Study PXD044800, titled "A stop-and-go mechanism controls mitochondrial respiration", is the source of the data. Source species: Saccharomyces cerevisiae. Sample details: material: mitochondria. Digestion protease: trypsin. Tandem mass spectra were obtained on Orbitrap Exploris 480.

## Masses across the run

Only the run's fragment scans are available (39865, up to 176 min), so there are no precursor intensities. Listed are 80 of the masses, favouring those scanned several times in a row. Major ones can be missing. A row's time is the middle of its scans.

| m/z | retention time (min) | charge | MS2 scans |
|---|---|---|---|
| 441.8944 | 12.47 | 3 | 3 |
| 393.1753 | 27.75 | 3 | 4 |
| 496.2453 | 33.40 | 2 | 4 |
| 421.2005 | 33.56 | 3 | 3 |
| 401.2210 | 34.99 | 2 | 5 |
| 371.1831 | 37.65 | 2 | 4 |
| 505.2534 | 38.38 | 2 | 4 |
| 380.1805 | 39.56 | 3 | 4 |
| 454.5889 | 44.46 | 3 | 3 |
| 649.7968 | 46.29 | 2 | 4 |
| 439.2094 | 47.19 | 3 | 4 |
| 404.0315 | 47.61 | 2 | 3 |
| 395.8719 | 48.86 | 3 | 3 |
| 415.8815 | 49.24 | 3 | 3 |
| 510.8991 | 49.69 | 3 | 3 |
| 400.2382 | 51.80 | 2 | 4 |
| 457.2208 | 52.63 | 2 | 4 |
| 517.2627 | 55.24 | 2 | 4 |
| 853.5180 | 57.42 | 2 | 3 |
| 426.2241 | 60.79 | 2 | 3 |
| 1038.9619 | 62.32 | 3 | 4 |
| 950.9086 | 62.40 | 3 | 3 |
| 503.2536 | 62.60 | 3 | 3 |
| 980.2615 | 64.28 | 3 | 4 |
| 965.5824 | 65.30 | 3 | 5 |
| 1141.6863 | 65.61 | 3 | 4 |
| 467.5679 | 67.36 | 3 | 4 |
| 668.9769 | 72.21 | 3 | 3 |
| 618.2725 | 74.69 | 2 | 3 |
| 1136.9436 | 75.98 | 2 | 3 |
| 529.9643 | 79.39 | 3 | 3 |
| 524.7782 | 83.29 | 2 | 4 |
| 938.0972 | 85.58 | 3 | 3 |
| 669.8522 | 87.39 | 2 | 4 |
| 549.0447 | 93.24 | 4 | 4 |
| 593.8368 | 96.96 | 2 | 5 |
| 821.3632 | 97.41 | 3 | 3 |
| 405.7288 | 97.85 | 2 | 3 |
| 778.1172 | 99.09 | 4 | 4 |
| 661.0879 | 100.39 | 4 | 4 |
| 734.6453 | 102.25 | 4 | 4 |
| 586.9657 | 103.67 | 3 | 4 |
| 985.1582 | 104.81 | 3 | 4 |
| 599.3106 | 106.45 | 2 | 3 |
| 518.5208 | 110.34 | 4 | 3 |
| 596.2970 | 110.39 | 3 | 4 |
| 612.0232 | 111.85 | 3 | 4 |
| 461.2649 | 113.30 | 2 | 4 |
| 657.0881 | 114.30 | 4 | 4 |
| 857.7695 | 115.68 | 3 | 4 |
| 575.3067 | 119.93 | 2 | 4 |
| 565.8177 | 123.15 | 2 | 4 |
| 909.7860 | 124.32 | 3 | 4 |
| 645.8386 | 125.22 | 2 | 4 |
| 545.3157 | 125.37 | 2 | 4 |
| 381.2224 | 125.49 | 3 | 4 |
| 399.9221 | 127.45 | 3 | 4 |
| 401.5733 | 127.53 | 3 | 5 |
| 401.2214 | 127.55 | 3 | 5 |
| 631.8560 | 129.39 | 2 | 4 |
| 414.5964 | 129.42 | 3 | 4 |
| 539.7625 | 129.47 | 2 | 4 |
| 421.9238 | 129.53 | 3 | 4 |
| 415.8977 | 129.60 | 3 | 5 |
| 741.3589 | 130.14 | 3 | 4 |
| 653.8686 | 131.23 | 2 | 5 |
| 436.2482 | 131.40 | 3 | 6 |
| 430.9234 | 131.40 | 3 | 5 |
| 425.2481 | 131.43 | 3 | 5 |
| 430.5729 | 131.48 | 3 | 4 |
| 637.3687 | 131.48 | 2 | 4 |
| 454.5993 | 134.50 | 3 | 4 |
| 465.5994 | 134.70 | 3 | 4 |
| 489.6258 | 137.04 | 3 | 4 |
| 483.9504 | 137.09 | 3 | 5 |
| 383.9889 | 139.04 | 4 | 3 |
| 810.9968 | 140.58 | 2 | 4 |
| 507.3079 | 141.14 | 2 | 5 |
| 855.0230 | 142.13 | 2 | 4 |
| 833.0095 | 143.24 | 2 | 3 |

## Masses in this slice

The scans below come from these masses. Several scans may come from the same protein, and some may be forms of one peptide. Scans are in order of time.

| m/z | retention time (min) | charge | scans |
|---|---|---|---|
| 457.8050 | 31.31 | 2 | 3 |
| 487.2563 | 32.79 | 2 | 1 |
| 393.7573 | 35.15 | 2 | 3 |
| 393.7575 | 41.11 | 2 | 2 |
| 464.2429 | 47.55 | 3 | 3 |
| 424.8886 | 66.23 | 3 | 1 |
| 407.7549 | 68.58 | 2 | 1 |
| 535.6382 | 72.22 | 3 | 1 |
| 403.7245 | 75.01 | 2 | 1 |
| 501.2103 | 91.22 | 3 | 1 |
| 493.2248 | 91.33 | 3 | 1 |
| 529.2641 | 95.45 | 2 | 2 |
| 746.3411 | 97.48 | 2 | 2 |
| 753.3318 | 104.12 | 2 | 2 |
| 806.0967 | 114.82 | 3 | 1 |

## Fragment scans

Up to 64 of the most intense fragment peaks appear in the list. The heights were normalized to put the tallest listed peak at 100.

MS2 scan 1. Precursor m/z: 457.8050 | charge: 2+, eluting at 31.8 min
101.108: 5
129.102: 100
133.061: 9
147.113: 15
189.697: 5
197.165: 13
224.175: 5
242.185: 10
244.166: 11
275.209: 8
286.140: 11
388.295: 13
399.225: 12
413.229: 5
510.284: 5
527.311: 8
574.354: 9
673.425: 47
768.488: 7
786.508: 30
Ranked matches:
#1 KIVADLKK (firm)
Ion assignments:
a1 101.108
y1-H2O 129.102
y1 147.113
b2-H2O 224.175
b2 242.185
y2 275.209
int(VAD) 286.140
y3 388.295
int(IVAD) 399.225
b5-NH3 510.284
b5 527.311
y5 574.354
y6 673.425
b7 768.488
y7 786.508

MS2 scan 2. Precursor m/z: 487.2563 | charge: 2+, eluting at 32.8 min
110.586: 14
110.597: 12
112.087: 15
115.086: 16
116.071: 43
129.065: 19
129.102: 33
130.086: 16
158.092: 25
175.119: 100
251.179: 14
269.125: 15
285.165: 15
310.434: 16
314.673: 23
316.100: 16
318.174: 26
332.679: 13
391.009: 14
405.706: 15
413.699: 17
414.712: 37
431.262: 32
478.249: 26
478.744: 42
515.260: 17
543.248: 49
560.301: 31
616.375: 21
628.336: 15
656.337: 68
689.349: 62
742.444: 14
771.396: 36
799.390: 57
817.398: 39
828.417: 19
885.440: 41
Ranked matches:
#1 AGREELE[+14.0157]R (good)
Ion assignments:
immonium R-NH3 112.087
b2 129.065
y1-NH3 158.092
y1 175.119
b3 285.165
y2 318.174
y6-NH3++ 414.712
y3 431.262
parent-H2O++ 478.249
parent-NH3++ 478.744
b5 543.248
y4 560.301
a6 628.336
b6 656.337
y5 689.349
a7 771.396
b7 799.390
y6-NH3 828.417
y7-NH3 885.440

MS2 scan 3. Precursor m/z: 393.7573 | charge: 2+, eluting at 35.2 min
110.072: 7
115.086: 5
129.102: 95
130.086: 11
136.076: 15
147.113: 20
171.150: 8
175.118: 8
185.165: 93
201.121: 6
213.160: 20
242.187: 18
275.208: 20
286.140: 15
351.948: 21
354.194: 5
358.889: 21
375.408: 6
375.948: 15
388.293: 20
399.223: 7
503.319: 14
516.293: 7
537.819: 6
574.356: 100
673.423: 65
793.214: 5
Relative to scan 1, this peptide measures about 128.10 Da lighter. The peaks in common include that scan's y1, y2, y3, y5 and y6. Shifted by that mass: scan 1's b5 to 399.223 (b4 here).
Ranked matches:
#1 IVADLKK (firm)
Ion assignments:
y1-H2O 129.102
y1-NH3 130.086
y1 147.113
a2 185.165
b2 213.160
int(LK) 242.187
y2 275.208
int(VAD) 286.140
y3 388.293
b4 399.223
y4 503.319
y5 574.356
y6 673.423

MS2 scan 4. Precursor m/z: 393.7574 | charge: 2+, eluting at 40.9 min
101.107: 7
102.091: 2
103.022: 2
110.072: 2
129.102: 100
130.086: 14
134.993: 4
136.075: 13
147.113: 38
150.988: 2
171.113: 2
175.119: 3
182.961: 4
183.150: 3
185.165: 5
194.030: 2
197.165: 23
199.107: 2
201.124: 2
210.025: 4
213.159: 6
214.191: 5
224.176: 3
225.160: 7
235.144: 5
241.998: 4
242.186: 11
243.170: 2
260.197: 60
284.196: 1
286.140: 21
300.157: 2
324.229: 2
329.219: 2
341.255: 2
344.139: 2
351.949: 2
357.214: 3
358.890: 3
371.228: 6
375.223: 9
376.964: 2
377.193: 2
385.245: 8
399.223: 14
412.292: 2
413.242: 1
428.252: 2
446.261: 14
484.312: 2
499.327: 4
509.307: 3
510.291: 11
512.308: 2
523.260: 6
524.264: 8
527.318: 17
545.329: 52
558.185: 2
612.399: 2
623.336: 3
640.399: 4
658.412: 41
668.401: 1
Compared with scan 1, this peptide measures about 128.10 Da lighter. The peaks in common include that scan's b2, b5 and y1. Moved by the same mass: that scan's b7 to 640.399 (b6 here), y3 to 260.197 (y2 here), y5 to 446.261 (y4 here), y6 to 545.329 (y5 here), y7 to 658.412 (y6 here).
Ranked matches:
#1 KIVADLK (firm)
Ion assignments:
a1 101.107
y1-H2O 129.102
y1-NH3 130.086
y1 147.113
int(VA) 171.113
int(IV-CO) 185.165
int(IV) 213.159
a2 214.191
b2-H2O 224.176
b2-NH3 225.160
b2 242.186
y2-NH3 243.170
y2 260.197
int(IVA) 284.196
int(VAD) 286.140
int(ADL) 300.157
b3-NH3 324.229
b3 341.255
y3-H2O 357.214
y3 375.223
parent-NH3++ 385.245
int(IVAD) 399.223
b4 412.292
y4-H2O 428.252
y4 446.261
a5 499.327
b5-H2O 509.307
b5-NH3 510.291
b5 527.318
y5 545.329
b6 640.399
y6 658.412

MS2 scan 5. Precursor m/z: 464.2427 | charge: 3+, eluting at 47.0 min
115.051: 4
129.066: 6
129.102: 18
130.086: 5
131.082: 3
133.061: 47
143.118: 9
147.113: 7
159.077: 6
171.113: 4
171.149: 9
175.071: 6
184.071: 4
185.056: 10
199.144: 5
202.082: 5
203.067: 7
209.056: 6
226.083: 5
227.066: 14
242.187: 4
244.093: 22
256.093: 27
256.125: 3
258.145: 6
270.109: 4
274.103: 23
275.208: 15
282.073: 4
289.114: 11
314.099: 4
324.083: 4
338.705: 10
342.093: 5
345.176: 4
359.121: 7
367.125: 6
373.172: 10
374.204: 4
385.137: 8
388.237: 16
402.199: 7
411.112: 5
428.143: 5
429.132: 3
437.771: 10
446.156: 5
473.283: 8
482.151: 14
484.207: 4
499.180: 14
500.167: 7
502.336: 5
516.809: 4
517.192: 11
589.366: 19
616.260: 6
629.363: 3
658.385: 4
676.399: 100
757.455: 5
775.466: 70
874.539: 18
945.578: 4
Ranked matches:
#1 DQDSAVVSSNIKK (firm)
Ion assignments:
y1-H2O 129.102
y1-NH3 130.086
int(SA-CO) 131.082
int(AV-CO) 143.118
y1 147.113
int(SA) 159.077
int(AV) 171.113
int(VV-CO) 171.149
int(SS) 175.071
int(SN-H2O) 184.071
int(DS-H2O) 185.056
int(VV) 199.144
int(SN) 202.082
int(DS) 203.067
b2-H2O 226.083
b2-NH3 227.066
int(IK) 242.187
b2 244.093
int(DSA-H2O) 256.093
int(SAV) 258.145
int(DSA) 274.103
y2 275.208
int(SSN) 289.114
y6++ 338.705
b3-NH3 342.093
b3 359.121
int(DSAV) 373.172
y7++ 388.237
int(SSNI) 402.199
b4-H2O 428.143
b4-NH3 429.132
y8++ 437.771
b4 446.156
y9++ 473.283
b5-H2O 499.180
b5-NH3 500.167
y4 502.336
y10++ 516.809
b5 517.192
y5 589.366
b6 616.260
y6-H2O 658.385
y6 676.399
y7-H2O 757.455
y7 775.466
y8 874.539
y9 945.578

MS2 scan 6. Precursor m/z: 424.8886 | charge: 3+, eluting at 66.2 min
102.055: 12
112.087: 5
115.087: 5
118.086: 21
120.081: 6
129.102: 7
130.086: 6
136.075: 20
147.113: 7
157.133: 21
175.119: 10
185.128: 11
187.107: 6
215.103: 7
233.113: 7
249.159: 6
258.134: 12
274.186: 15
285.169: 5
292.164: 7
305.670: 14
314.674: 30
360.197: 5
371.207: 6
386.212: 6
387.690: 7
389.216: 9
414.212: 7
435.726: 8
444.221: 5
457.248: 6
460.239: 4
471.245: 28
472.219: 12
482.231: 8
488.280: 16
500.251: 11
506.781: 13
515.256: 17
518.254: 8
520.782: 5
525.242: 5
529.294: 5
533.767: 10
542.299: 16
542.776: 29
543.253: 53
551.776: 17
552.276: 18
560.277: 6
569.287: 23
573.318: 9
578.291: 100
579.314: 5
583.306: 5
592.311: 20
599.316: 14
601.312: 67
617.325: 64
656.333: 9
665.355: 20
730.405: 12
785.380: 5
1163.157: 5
Compared with scan 2, this peptide measures about 299.15 Da heavier. The peaks in common include that scan's b3, b5 and b6. Shifted by that mass: that scan's y2 to 617.325 (y5 here), y3 to 730.405 (y6 here).
Ranked matches:
#1 AGREELERVN[+0.9840]V (firm)
Ion assignments:
immonium E 102.055
immonium R-NH3 112.087
y1 118.086
y2-H2O 215.103
y2 233.113
b3 285.169
int(RVN[+0.9840]) 371.207
a4 386.212
b4 414.212
b8++ 471.245
y4 488.280
a5 515.256
b9++ 520.782
b5-H2O 525.242
b5 543.253
b10-H2O++ 569.287
b10++ 578.291
y10-H2O++ 592.311
y5-H2O 599.316
y10++ 601.312
y5 617.325
b6 656.333
y6 730.405
b7 785.380

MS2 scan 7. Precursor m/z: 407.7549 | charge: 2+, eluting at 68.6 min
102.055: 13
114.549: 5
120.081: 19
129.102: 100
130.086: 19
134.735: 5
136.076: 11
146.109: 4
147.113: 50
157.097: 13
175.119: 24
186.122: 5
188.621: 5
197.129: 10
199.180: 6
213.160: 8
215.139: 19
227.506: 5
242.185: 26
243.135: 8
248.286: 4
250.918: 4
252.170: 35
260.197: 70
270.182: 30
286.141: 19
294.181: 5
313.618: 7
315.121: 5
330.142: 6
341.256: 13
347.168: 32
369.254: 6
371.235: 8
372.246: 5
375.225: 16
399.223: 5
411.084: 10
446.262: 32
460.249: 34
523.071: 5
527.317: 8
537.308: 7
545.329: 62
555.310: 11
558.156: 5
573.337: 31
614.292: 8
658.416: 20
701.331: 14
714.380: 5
Compared with scan 4, the neutral mass is about 28.00 Da heavier. The peaks in common include scan 4's y1, y2, y3, y4, y5 and y6. Shifted by that mass: that scan's b2 to 270.182, b3 to 369.254, b5 to 555.310.
Ranked matches:
#1 [+27.9949]-KIVADLK (good)
Ion assignments:
a1 129.102
y1-NH3 130.086
y1 147.113
b1 157.097
int(IV) 213.160
a2 242.185
b2-H2O 252.170
y2 260.197
b2 270.182
int(VAD) 286.141
a3 341.256
b3 369.254
y3 375.225
int(IVAD) 399.223
y4 446.262
y5-H2O 527.317
b5-H2O 537.308
y5 545.329
b5 555.310
y6 658.416

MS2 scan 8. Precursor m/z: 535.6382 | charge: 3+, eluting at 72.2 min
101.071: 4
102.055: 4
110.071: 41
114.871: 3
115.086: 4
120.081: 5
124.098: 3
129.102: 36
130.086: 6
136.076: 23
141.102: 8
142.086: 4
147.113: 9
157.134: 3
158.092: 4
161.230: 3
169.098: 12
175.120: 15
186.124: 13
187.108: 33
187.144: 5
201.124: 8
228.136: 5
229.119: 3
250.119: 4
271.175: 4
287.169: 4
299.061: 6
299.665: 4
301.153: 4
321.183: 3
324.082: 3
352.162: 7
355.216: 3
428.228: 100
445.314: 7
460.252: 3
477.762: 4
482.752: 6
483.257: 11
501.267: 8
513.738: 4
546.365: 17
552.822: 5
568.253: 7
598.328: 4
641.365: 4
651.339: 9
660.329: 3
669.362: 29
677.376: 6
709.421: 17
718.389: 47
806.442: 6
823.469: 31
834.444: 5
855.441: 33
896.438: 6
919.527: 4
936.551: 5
Ranked matches:
#1 GKDLSPAINYTK[+57.0215]LK (fair)
Ion assignments:
y1-H2O 129.102
y1-NH3 130.086
immonium Y 136.076
y1 147.113
b2-NH3 169.098
b2 186.124
b6++ 299.665
b3 301.153
y5++ 355.216
y3 445.314
b5-H2O 483.257
b5 501.267
y4 546.365
y9++ 552.822
b6 598.328
a7 641.365
b7-H2O 651.339
b7 669.362
y5 709.421
y6-NH3 806.442
y6 823.469
y7-NH3 919.527
y7 936.551

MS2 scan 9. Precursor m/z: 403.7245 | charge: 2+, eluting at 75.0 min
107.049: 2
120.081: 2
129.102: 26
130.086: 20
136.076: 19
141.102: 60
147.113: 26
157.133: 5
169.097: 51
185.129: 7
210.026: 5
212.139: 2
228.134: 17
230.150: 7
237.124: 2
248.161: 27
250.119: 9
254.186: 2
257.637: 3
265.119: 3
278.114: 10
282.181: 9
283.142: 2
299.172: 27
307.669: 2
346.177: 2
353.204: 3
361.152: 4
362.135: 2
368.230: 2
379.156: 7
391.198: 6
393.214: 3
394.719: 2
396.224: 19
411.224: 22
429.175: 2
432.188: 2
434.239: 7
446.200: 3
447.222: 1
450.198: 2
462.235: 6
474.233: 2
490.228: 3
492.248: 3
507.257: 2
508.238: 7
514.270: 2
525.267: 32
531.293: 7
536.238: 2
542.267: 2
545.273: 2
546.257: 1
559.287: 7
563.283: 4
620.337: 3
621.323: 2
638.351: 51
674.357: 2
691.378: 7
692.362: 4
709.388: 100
Ranked matches:
#1 PAINYTK (firm)
Ion assignments:
y1-H2O 129.102
y1-NH3 130.086
immonium Y 136.076
a2 141.102
y1 147.113
int(AI-CO) 157.133
b2 169.097
int(AI) 185.129
int(IN) 228.134
y2-H2O 230.150
int(YT-CO) 237.124
y2 248.161
int(NY-CO) 250.119
a3 254.186
int(YT) 265.119
int(NY) 278.114
b3 282.181
int(AIN) 299.172
a4 368.230
int(INY) 391.198
y3-H2O 393.214
parent-H2O++ 394.719
b4 396.224
y3 411.224
int(AINY) 462.235
int(INYT) 492.248
y4-H2O 507.257
y4-NH3 508.238
y4 525.267
a5 531.293
b5 559.287
y5-H2O 620.337
y5-NH3 621.323
y5 638.351
y6-H2O 691.378
y6-NH3 692.362
y6 709.388

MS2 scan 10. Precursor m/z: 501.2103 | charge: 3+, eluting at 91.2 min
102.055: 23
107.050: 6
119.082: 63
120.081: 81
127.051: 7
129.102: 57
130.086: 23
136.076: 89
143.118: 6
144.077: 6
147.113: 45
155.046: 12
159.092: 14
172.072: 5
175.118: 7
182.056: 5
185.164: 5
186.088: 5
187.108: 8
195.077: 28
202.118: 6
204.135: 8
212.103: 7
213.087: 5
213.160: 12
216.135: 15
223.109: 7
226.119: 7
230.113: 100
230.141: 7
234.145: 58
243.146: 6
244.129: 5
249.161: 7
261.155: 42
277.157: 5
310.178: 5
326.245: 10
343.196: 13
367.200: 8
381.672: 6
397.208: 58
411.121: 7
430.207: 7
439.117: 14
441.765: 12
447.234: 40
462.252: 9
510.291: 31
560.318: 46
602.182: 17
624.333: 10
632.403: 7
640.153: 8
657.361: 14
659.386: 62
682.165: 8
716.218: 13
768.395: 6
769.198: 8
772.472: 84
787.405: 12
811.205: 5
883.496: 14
Ranked matches:
#1 NGNEYNEFLYSK plus an aluminium ion in place of three protons (+23.958 Da), site not determined (good)
Ion assignments:
immonium E 102.055
immonium F 120.081
y1-H2O 129.102
y1-NH3 130.086
immonium Y 136.076
a2 144.077
y1 147.113
b2-NH3 155.046
b2 172.072
y2-H2O 216.135
y2 234.145
y3 397.208
a4 411.121
b4 439.117
y4 510.291
b5 602.182
y5 657.361
b6 716.218
y6-H2O 768.395

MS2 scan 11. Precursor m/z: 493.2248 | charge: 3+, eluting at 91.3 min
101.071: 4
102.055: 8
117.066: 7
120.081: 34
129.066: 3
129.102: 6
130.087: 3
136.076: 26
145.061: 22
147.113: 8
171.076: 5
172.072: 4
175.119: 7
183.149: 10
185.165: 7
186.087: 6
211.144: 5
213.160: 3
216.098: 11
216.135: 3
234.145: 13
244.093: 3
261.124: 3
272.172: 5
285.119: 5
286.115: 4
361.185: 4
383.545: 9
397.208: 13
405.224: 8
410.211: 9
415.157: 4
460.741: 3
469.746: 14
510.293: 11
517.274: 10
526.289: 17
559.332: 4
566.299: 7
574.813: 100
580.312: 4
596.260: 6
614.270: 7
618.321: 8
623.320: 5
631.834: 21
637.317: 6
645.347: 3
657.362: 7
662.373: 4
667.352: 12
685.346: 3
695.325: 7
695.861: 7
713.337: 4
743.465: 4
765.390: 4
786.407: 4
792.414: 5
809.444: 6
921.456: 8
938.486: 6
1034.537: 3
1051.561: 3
Compared with scan 10, this peptide measures about 23.96 Da lighter. Shared peaks include scan 10's b2, y1, y2, y3, y4 and y5. Moved by the same mass: that scan's b4 to 415.157.
Ranked matches:
#1 NGNEYNEFLYSK (firm)
Ion assignments:
immonium E 102.055
immonium F 120.081
y1-H2O 129.102
y1-NH3 130.087
immonium Y 136.076
y1 147.113
b2 172.072
y2-H2O 216.135
y2 234.145
b3 286.115
y3 397.208
b4 415.157
y4 510.293
y5 657.362
y6 786.407
Probably co-isolated: SGANPLEFYARPR/3 at m/z 493.26, with b2 145.061, y1 175.119, b3 216.098, y2 272.172, y5 662.373, y6 809.444, y7 938.486

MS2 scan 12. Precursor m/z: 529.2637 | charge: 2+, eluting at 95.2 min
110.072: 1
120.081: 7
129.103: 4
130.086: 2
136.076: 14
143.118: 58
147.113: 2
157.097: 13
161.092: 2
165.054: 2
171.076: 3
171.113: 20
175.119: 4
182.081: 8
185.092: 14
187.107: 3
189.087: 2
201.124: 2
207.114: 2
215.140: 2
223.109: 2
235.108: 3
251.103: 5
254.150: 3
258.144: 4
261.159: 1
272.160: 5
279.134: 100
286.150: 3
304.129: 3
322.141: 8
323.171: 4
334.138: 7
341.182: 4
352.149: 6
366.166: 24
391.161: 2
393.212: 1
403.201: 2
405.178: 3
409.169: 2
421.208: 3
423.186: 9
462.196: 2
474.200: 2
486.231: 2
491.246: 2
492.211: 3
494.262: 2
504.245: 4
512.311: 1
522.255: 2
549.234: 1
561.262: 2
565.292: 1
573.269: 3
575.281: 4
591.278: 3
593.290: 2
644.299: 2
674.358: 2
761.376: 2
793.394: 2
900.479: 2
Ranked matches:
#1 GITSYAVSPY (firm)
Ion assignments:
immonium Y 136.076
a2 143.118
int(SP-CO) 157.097
int(TS-CO) 161.092
int(TS-H2O) 171.076
b2 171.113
y1 182.081
int(SP) 185.092
int(VS) 187.107
int(TS) 189.087
int(YA-CO) 207.114
int(IT) 215.140
int(SY-CO) 223.109
int(YA) 235.108
int(SY) 251.103
b3-H2O 254.150
int(AVS) 258.144
b3 272.160
y2 279.134
int(SYA-H2O) 304.129
int(SYA) 322.141
int(TSY-H2O) 334.138
b4-H2O 341.182
int(TSY) 352.149
y3 366.166
int(SYAV) 421.208
int(TSYA) 423.186
a5 494.262
b5-H2O 504.245
b5 522.255
b6-H2O 575.281
b6 593.290
b8-H2O 761.376

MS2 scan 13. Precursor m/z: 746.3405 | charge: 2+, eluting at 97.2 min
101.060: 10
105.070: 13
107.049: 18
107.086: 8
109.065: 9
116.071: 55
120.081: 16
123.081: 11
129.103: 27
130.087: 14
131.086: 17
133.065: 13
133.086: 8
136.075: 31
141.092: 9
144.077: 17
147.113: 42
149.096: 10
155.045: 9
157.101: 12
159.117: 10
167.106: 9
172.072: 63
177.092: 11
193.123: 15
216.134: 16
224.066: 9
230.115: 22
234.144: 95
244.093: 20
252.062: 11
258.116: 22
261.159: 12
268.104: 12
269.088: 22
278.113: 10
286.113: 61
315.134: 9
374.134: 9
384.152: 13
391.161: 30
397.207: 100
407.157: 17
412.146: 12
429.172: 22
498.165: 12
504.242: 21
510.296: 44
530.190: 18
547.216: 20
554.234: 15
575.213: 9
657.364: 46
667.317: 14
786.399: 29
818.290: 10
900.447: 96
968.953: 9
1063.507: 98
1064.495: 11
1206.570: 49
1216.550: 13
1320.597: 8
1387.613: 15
Against scan 11, the neutral mass is about 14.01 Da heavier. The peaks in common include scan 11's b2, b3, y1, y2, y3, y4, y5 and y6. Shifted by that mass: that scan's b4 to 429.172.
Ranked matches:
#1 NGNE[+14.0157]YNEFLYSK (good)
Ion assignments:
immonium F 120.081
y1-H2O 129.103
y1-NH3 130.087
immonium Y 136.075
a2 144.077
y1 147.113
b2-NH3 155.045
b2 172.072
y2-H2O 216.134
y2 234.144
int(NE) 244.093
a3 258.116
int(FL) 261.159
b3-H2O 268.104
b3-NH3 269.088
int(YN) 278.113
b3 286.113
int(NEF) 391.161
y3 397.207
int(YNE) 407.157
b4-NH3 412.146
b4 429.172
int(NEFL) 504.242
y4 510.296
b5-NH3 575.213
y5 657.364
y6 786.399
b7-NH3 818.290
y7 900.447
y8 1063.507
y9 1206.570
y10 1320.597

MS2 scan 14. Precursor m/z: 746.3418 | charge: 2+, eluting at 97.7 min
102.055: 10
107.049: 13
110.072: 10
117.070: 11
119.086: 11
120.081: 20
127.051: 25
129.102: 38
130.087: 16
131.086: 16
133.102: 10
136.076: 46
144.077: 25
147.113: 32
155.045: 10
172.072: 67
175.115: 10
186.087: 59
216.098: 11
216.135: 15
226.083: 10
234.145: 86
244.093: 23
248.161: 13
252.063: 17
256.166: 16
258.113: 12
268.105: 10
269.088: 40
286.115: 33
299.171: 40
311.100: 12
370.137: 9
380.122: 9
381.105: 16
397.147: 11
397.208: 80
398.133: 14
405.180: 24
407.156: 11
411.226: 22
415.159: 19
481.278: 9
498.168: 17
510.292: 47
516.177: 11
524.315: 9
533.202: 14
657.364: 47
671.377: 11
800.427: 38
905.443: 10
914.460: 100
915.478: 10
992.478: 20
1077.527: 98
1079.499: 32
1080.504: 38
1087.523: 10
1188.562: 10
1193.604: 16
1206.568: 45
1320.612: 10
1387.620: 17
Same precursor as scan 13. A modification may sit on another residue here, which would move the fragments between the two sites. The peaks in common include scan 13's b3, y1, y2, y3, y4, y5, y9 and y10.
Ranked matches:
#1 NGNEYNE[+14.0157]FLYSK (good)
Ion assignments:
immonium E 102.055
immonium F 120.081
y1-H2O 129.102
y1-NH3 130.087
immonium Y 136.076
a2 144.077
y1 147.113
b2-NH3 155.045
b2 172.072
int(NE-CO) 216.098
y2-H2O 216.135
int(NE-H2O) 226.083
y2 234.145
int(NE) 244.093
b3-H2O 268.105
b3-NH3 269.088
b3 286.115
b4-H2O 397.147
y3 397.208
b4-NH3 398.133
int(NE[+14.0157]F) 405.180
int(NEY) 407.156
b4 415.159
y4 510.292
y5 657.364
y6 800.427
y7 914.460
y8 1077.527
y9-H2O 1188.562
y9 1206.568
y10 1320.612

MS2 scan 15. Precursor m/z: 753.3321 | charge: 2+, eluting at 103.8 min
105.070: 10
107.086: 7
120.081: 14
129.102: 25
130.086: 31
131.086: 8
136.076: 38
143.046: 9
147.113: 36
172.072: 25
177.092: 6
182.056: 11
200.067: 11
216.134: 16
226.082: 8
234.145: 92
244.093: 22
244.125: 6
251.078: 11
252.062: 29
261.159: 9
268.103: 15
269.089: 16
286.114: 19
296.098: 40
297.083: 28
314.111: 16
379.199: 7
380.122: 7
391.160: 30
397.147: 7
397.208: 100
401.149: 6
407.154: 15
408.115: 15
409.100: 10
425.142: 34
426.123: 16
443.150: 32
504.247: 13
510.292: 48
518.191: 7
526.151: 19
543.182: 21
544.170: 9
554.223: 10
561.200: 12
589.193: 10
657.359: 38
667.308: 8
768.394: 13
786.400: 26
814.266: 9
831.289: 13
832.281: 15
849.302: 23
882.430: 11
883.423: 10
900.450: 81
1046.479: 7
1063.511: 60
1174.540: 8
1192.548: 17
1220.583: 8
Relative to scan 11, this peptide measures about 28.00 Da heavier. Shared peaks include scan 11's y1, y2, y3, y4, y5 and y6. Shifted by that mass: that scan's b2 to 200.067, b3 to 314.111, b4 to 443.150.
Ranked matches:
#1 [+27.9949]-NGNEYNEFLYSK (fair)
Ion assignments:
immonium F 120.081
y1-H2O 129.102
y1-NH3 130.086
immonium Y 136.076
b1 143.046
y1 147.113
a2 172.072
b2-H2O 182.056
b2 200.067
y2-H2O 216.134
int(NE-H2O) 226.082
y2 234.145
int(NE) 244.093
int(FL) 261.159
a3 286.114
b3-H2O 296.098
b3-NH3 297.083
b3 314.111
y3-H2O 379.199
int(NEF) 391.160
y3 397.208
int(NEY) 407.154
b4-H2O 425.142
b4-NH3 426.123
b4 443.150
int(NEFL) 504.247
y4 510.292
int(YNEF) 554.223
b5-NH3 589.193
y5 657.359
y6-H2O 768.394
y6 786.400
b7-H2O 831.289
b7-NH3 832.281
b7 849.302
y7-H2O 882.430
y7-NH3 883.423
y7 900.450
y8-NH3 1046.479
y8 1063.511
y9-H2O 1174.540
y9 1192.548

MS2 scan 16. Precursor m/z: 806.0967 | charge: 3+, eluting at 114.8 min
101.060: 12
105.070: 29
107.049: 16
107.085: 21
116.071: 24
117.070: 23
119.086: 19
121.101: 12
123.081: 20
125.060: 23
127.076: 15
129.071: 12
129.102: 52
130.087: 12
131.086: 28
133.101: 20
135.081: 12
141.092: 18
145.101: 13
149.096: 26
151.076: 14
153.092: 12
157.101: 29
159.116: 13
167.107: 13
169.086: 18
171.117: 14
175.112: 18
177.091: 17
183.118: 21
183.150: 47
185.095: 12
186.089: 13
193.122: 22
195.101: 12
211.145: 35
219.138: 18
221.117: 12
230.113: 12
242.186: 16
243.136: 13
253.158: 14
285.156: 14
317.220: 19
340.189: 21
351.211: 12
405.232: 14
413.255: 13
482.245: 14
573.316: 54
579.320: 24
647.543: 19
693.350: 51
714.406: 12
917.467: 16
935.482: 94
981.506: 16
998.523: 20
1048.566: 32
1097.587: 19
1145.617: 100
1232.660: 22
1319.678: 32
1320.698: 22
Ranked matches:
#1 LKNAVQNE[+14.0157]SVSSPIELNFDAVK (speculative)
Ion assignments:
y1-H2O 129.102
y1-NH3 130.087
y3++ 159.116
b2 242.186
int(NAV) 285.156
y3 317.220
int(PIE) 340.189
y10++ 573.316
y5 579.320
y6 693.350
y8-H2O 917.467
y8 935.482
b9-NH3 981.506
b9 998.523
y9 1048.566
b10 1097.587
y10 1145.617
y11 1232.660
y12 1319.678

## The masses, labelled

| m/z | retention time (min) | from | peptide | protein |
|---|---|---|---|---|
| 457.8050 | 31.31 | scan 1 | KIVADLKK | QCR2 |
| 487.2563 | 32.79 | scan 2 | AGREELE[+14.0157]R | QCR8 |
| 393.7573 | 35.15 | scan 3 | IVADLKK | QCR2 |
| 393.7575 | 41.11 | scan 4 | KIVADLK | QCR2 |
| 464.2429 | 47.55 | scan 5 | DQDSAVVSSNIKK | QCR2 |
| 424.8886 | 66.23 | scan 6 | AGREELERVN[+0.9840]V | QCR8 |
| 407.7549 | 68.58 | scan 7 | [+27.9949]-KIVADLK | QCR2 |
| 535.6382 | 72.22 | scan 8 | GKDLSPAINYTK[+57.0215]LK (uncertain) | QCR2, if the peptide is right |
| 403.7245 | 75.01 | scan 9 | PAINYTK | QCR2 |
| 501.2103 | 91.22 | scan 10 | NGNEYNEFLYSK with an aluminium ion in place of three protons (+23.958 Da) (unlocalised) | QCR8 |
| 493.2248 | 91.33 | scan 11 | NGNEYNEFLYSK | QCR8 |
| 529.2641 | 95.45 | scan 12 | GITSYAVSPY | QCR8 |
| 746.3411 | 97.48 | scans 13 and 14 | NGNE[+14.0157]YNEFLYSK | QCR8 |
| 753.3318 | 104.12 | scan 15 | [+27.9949]-NGNEYNEFLYSK (uncertain) | QCR8, if the peptide is right |
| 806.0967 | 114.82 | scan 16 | LKNAVQNE[+14.0157]SVSSPIELNFDAVK (only a guess) | QCR2, if the peptide is right |

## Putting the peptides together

- Scans 1, 3, 4, 5, 7 and 9: 5 peptides of Cytochrome b-c1 complex subunit 2, mitochondrial (QCR2, P07257). These scans cover residues 291-310 and 316-322 of its 368 residues. Scans 8 and 16 may belong here too.
- Scans 2, 6, 10, 11, 12, 13 and 14: 4 peptides of Cytochrome b-c1 complex subunit 8, mitochondrial (QCR8, P08525). These scans cover residues 23-32 and 72-94 of its 94 residues. Scan 15 may belong here too.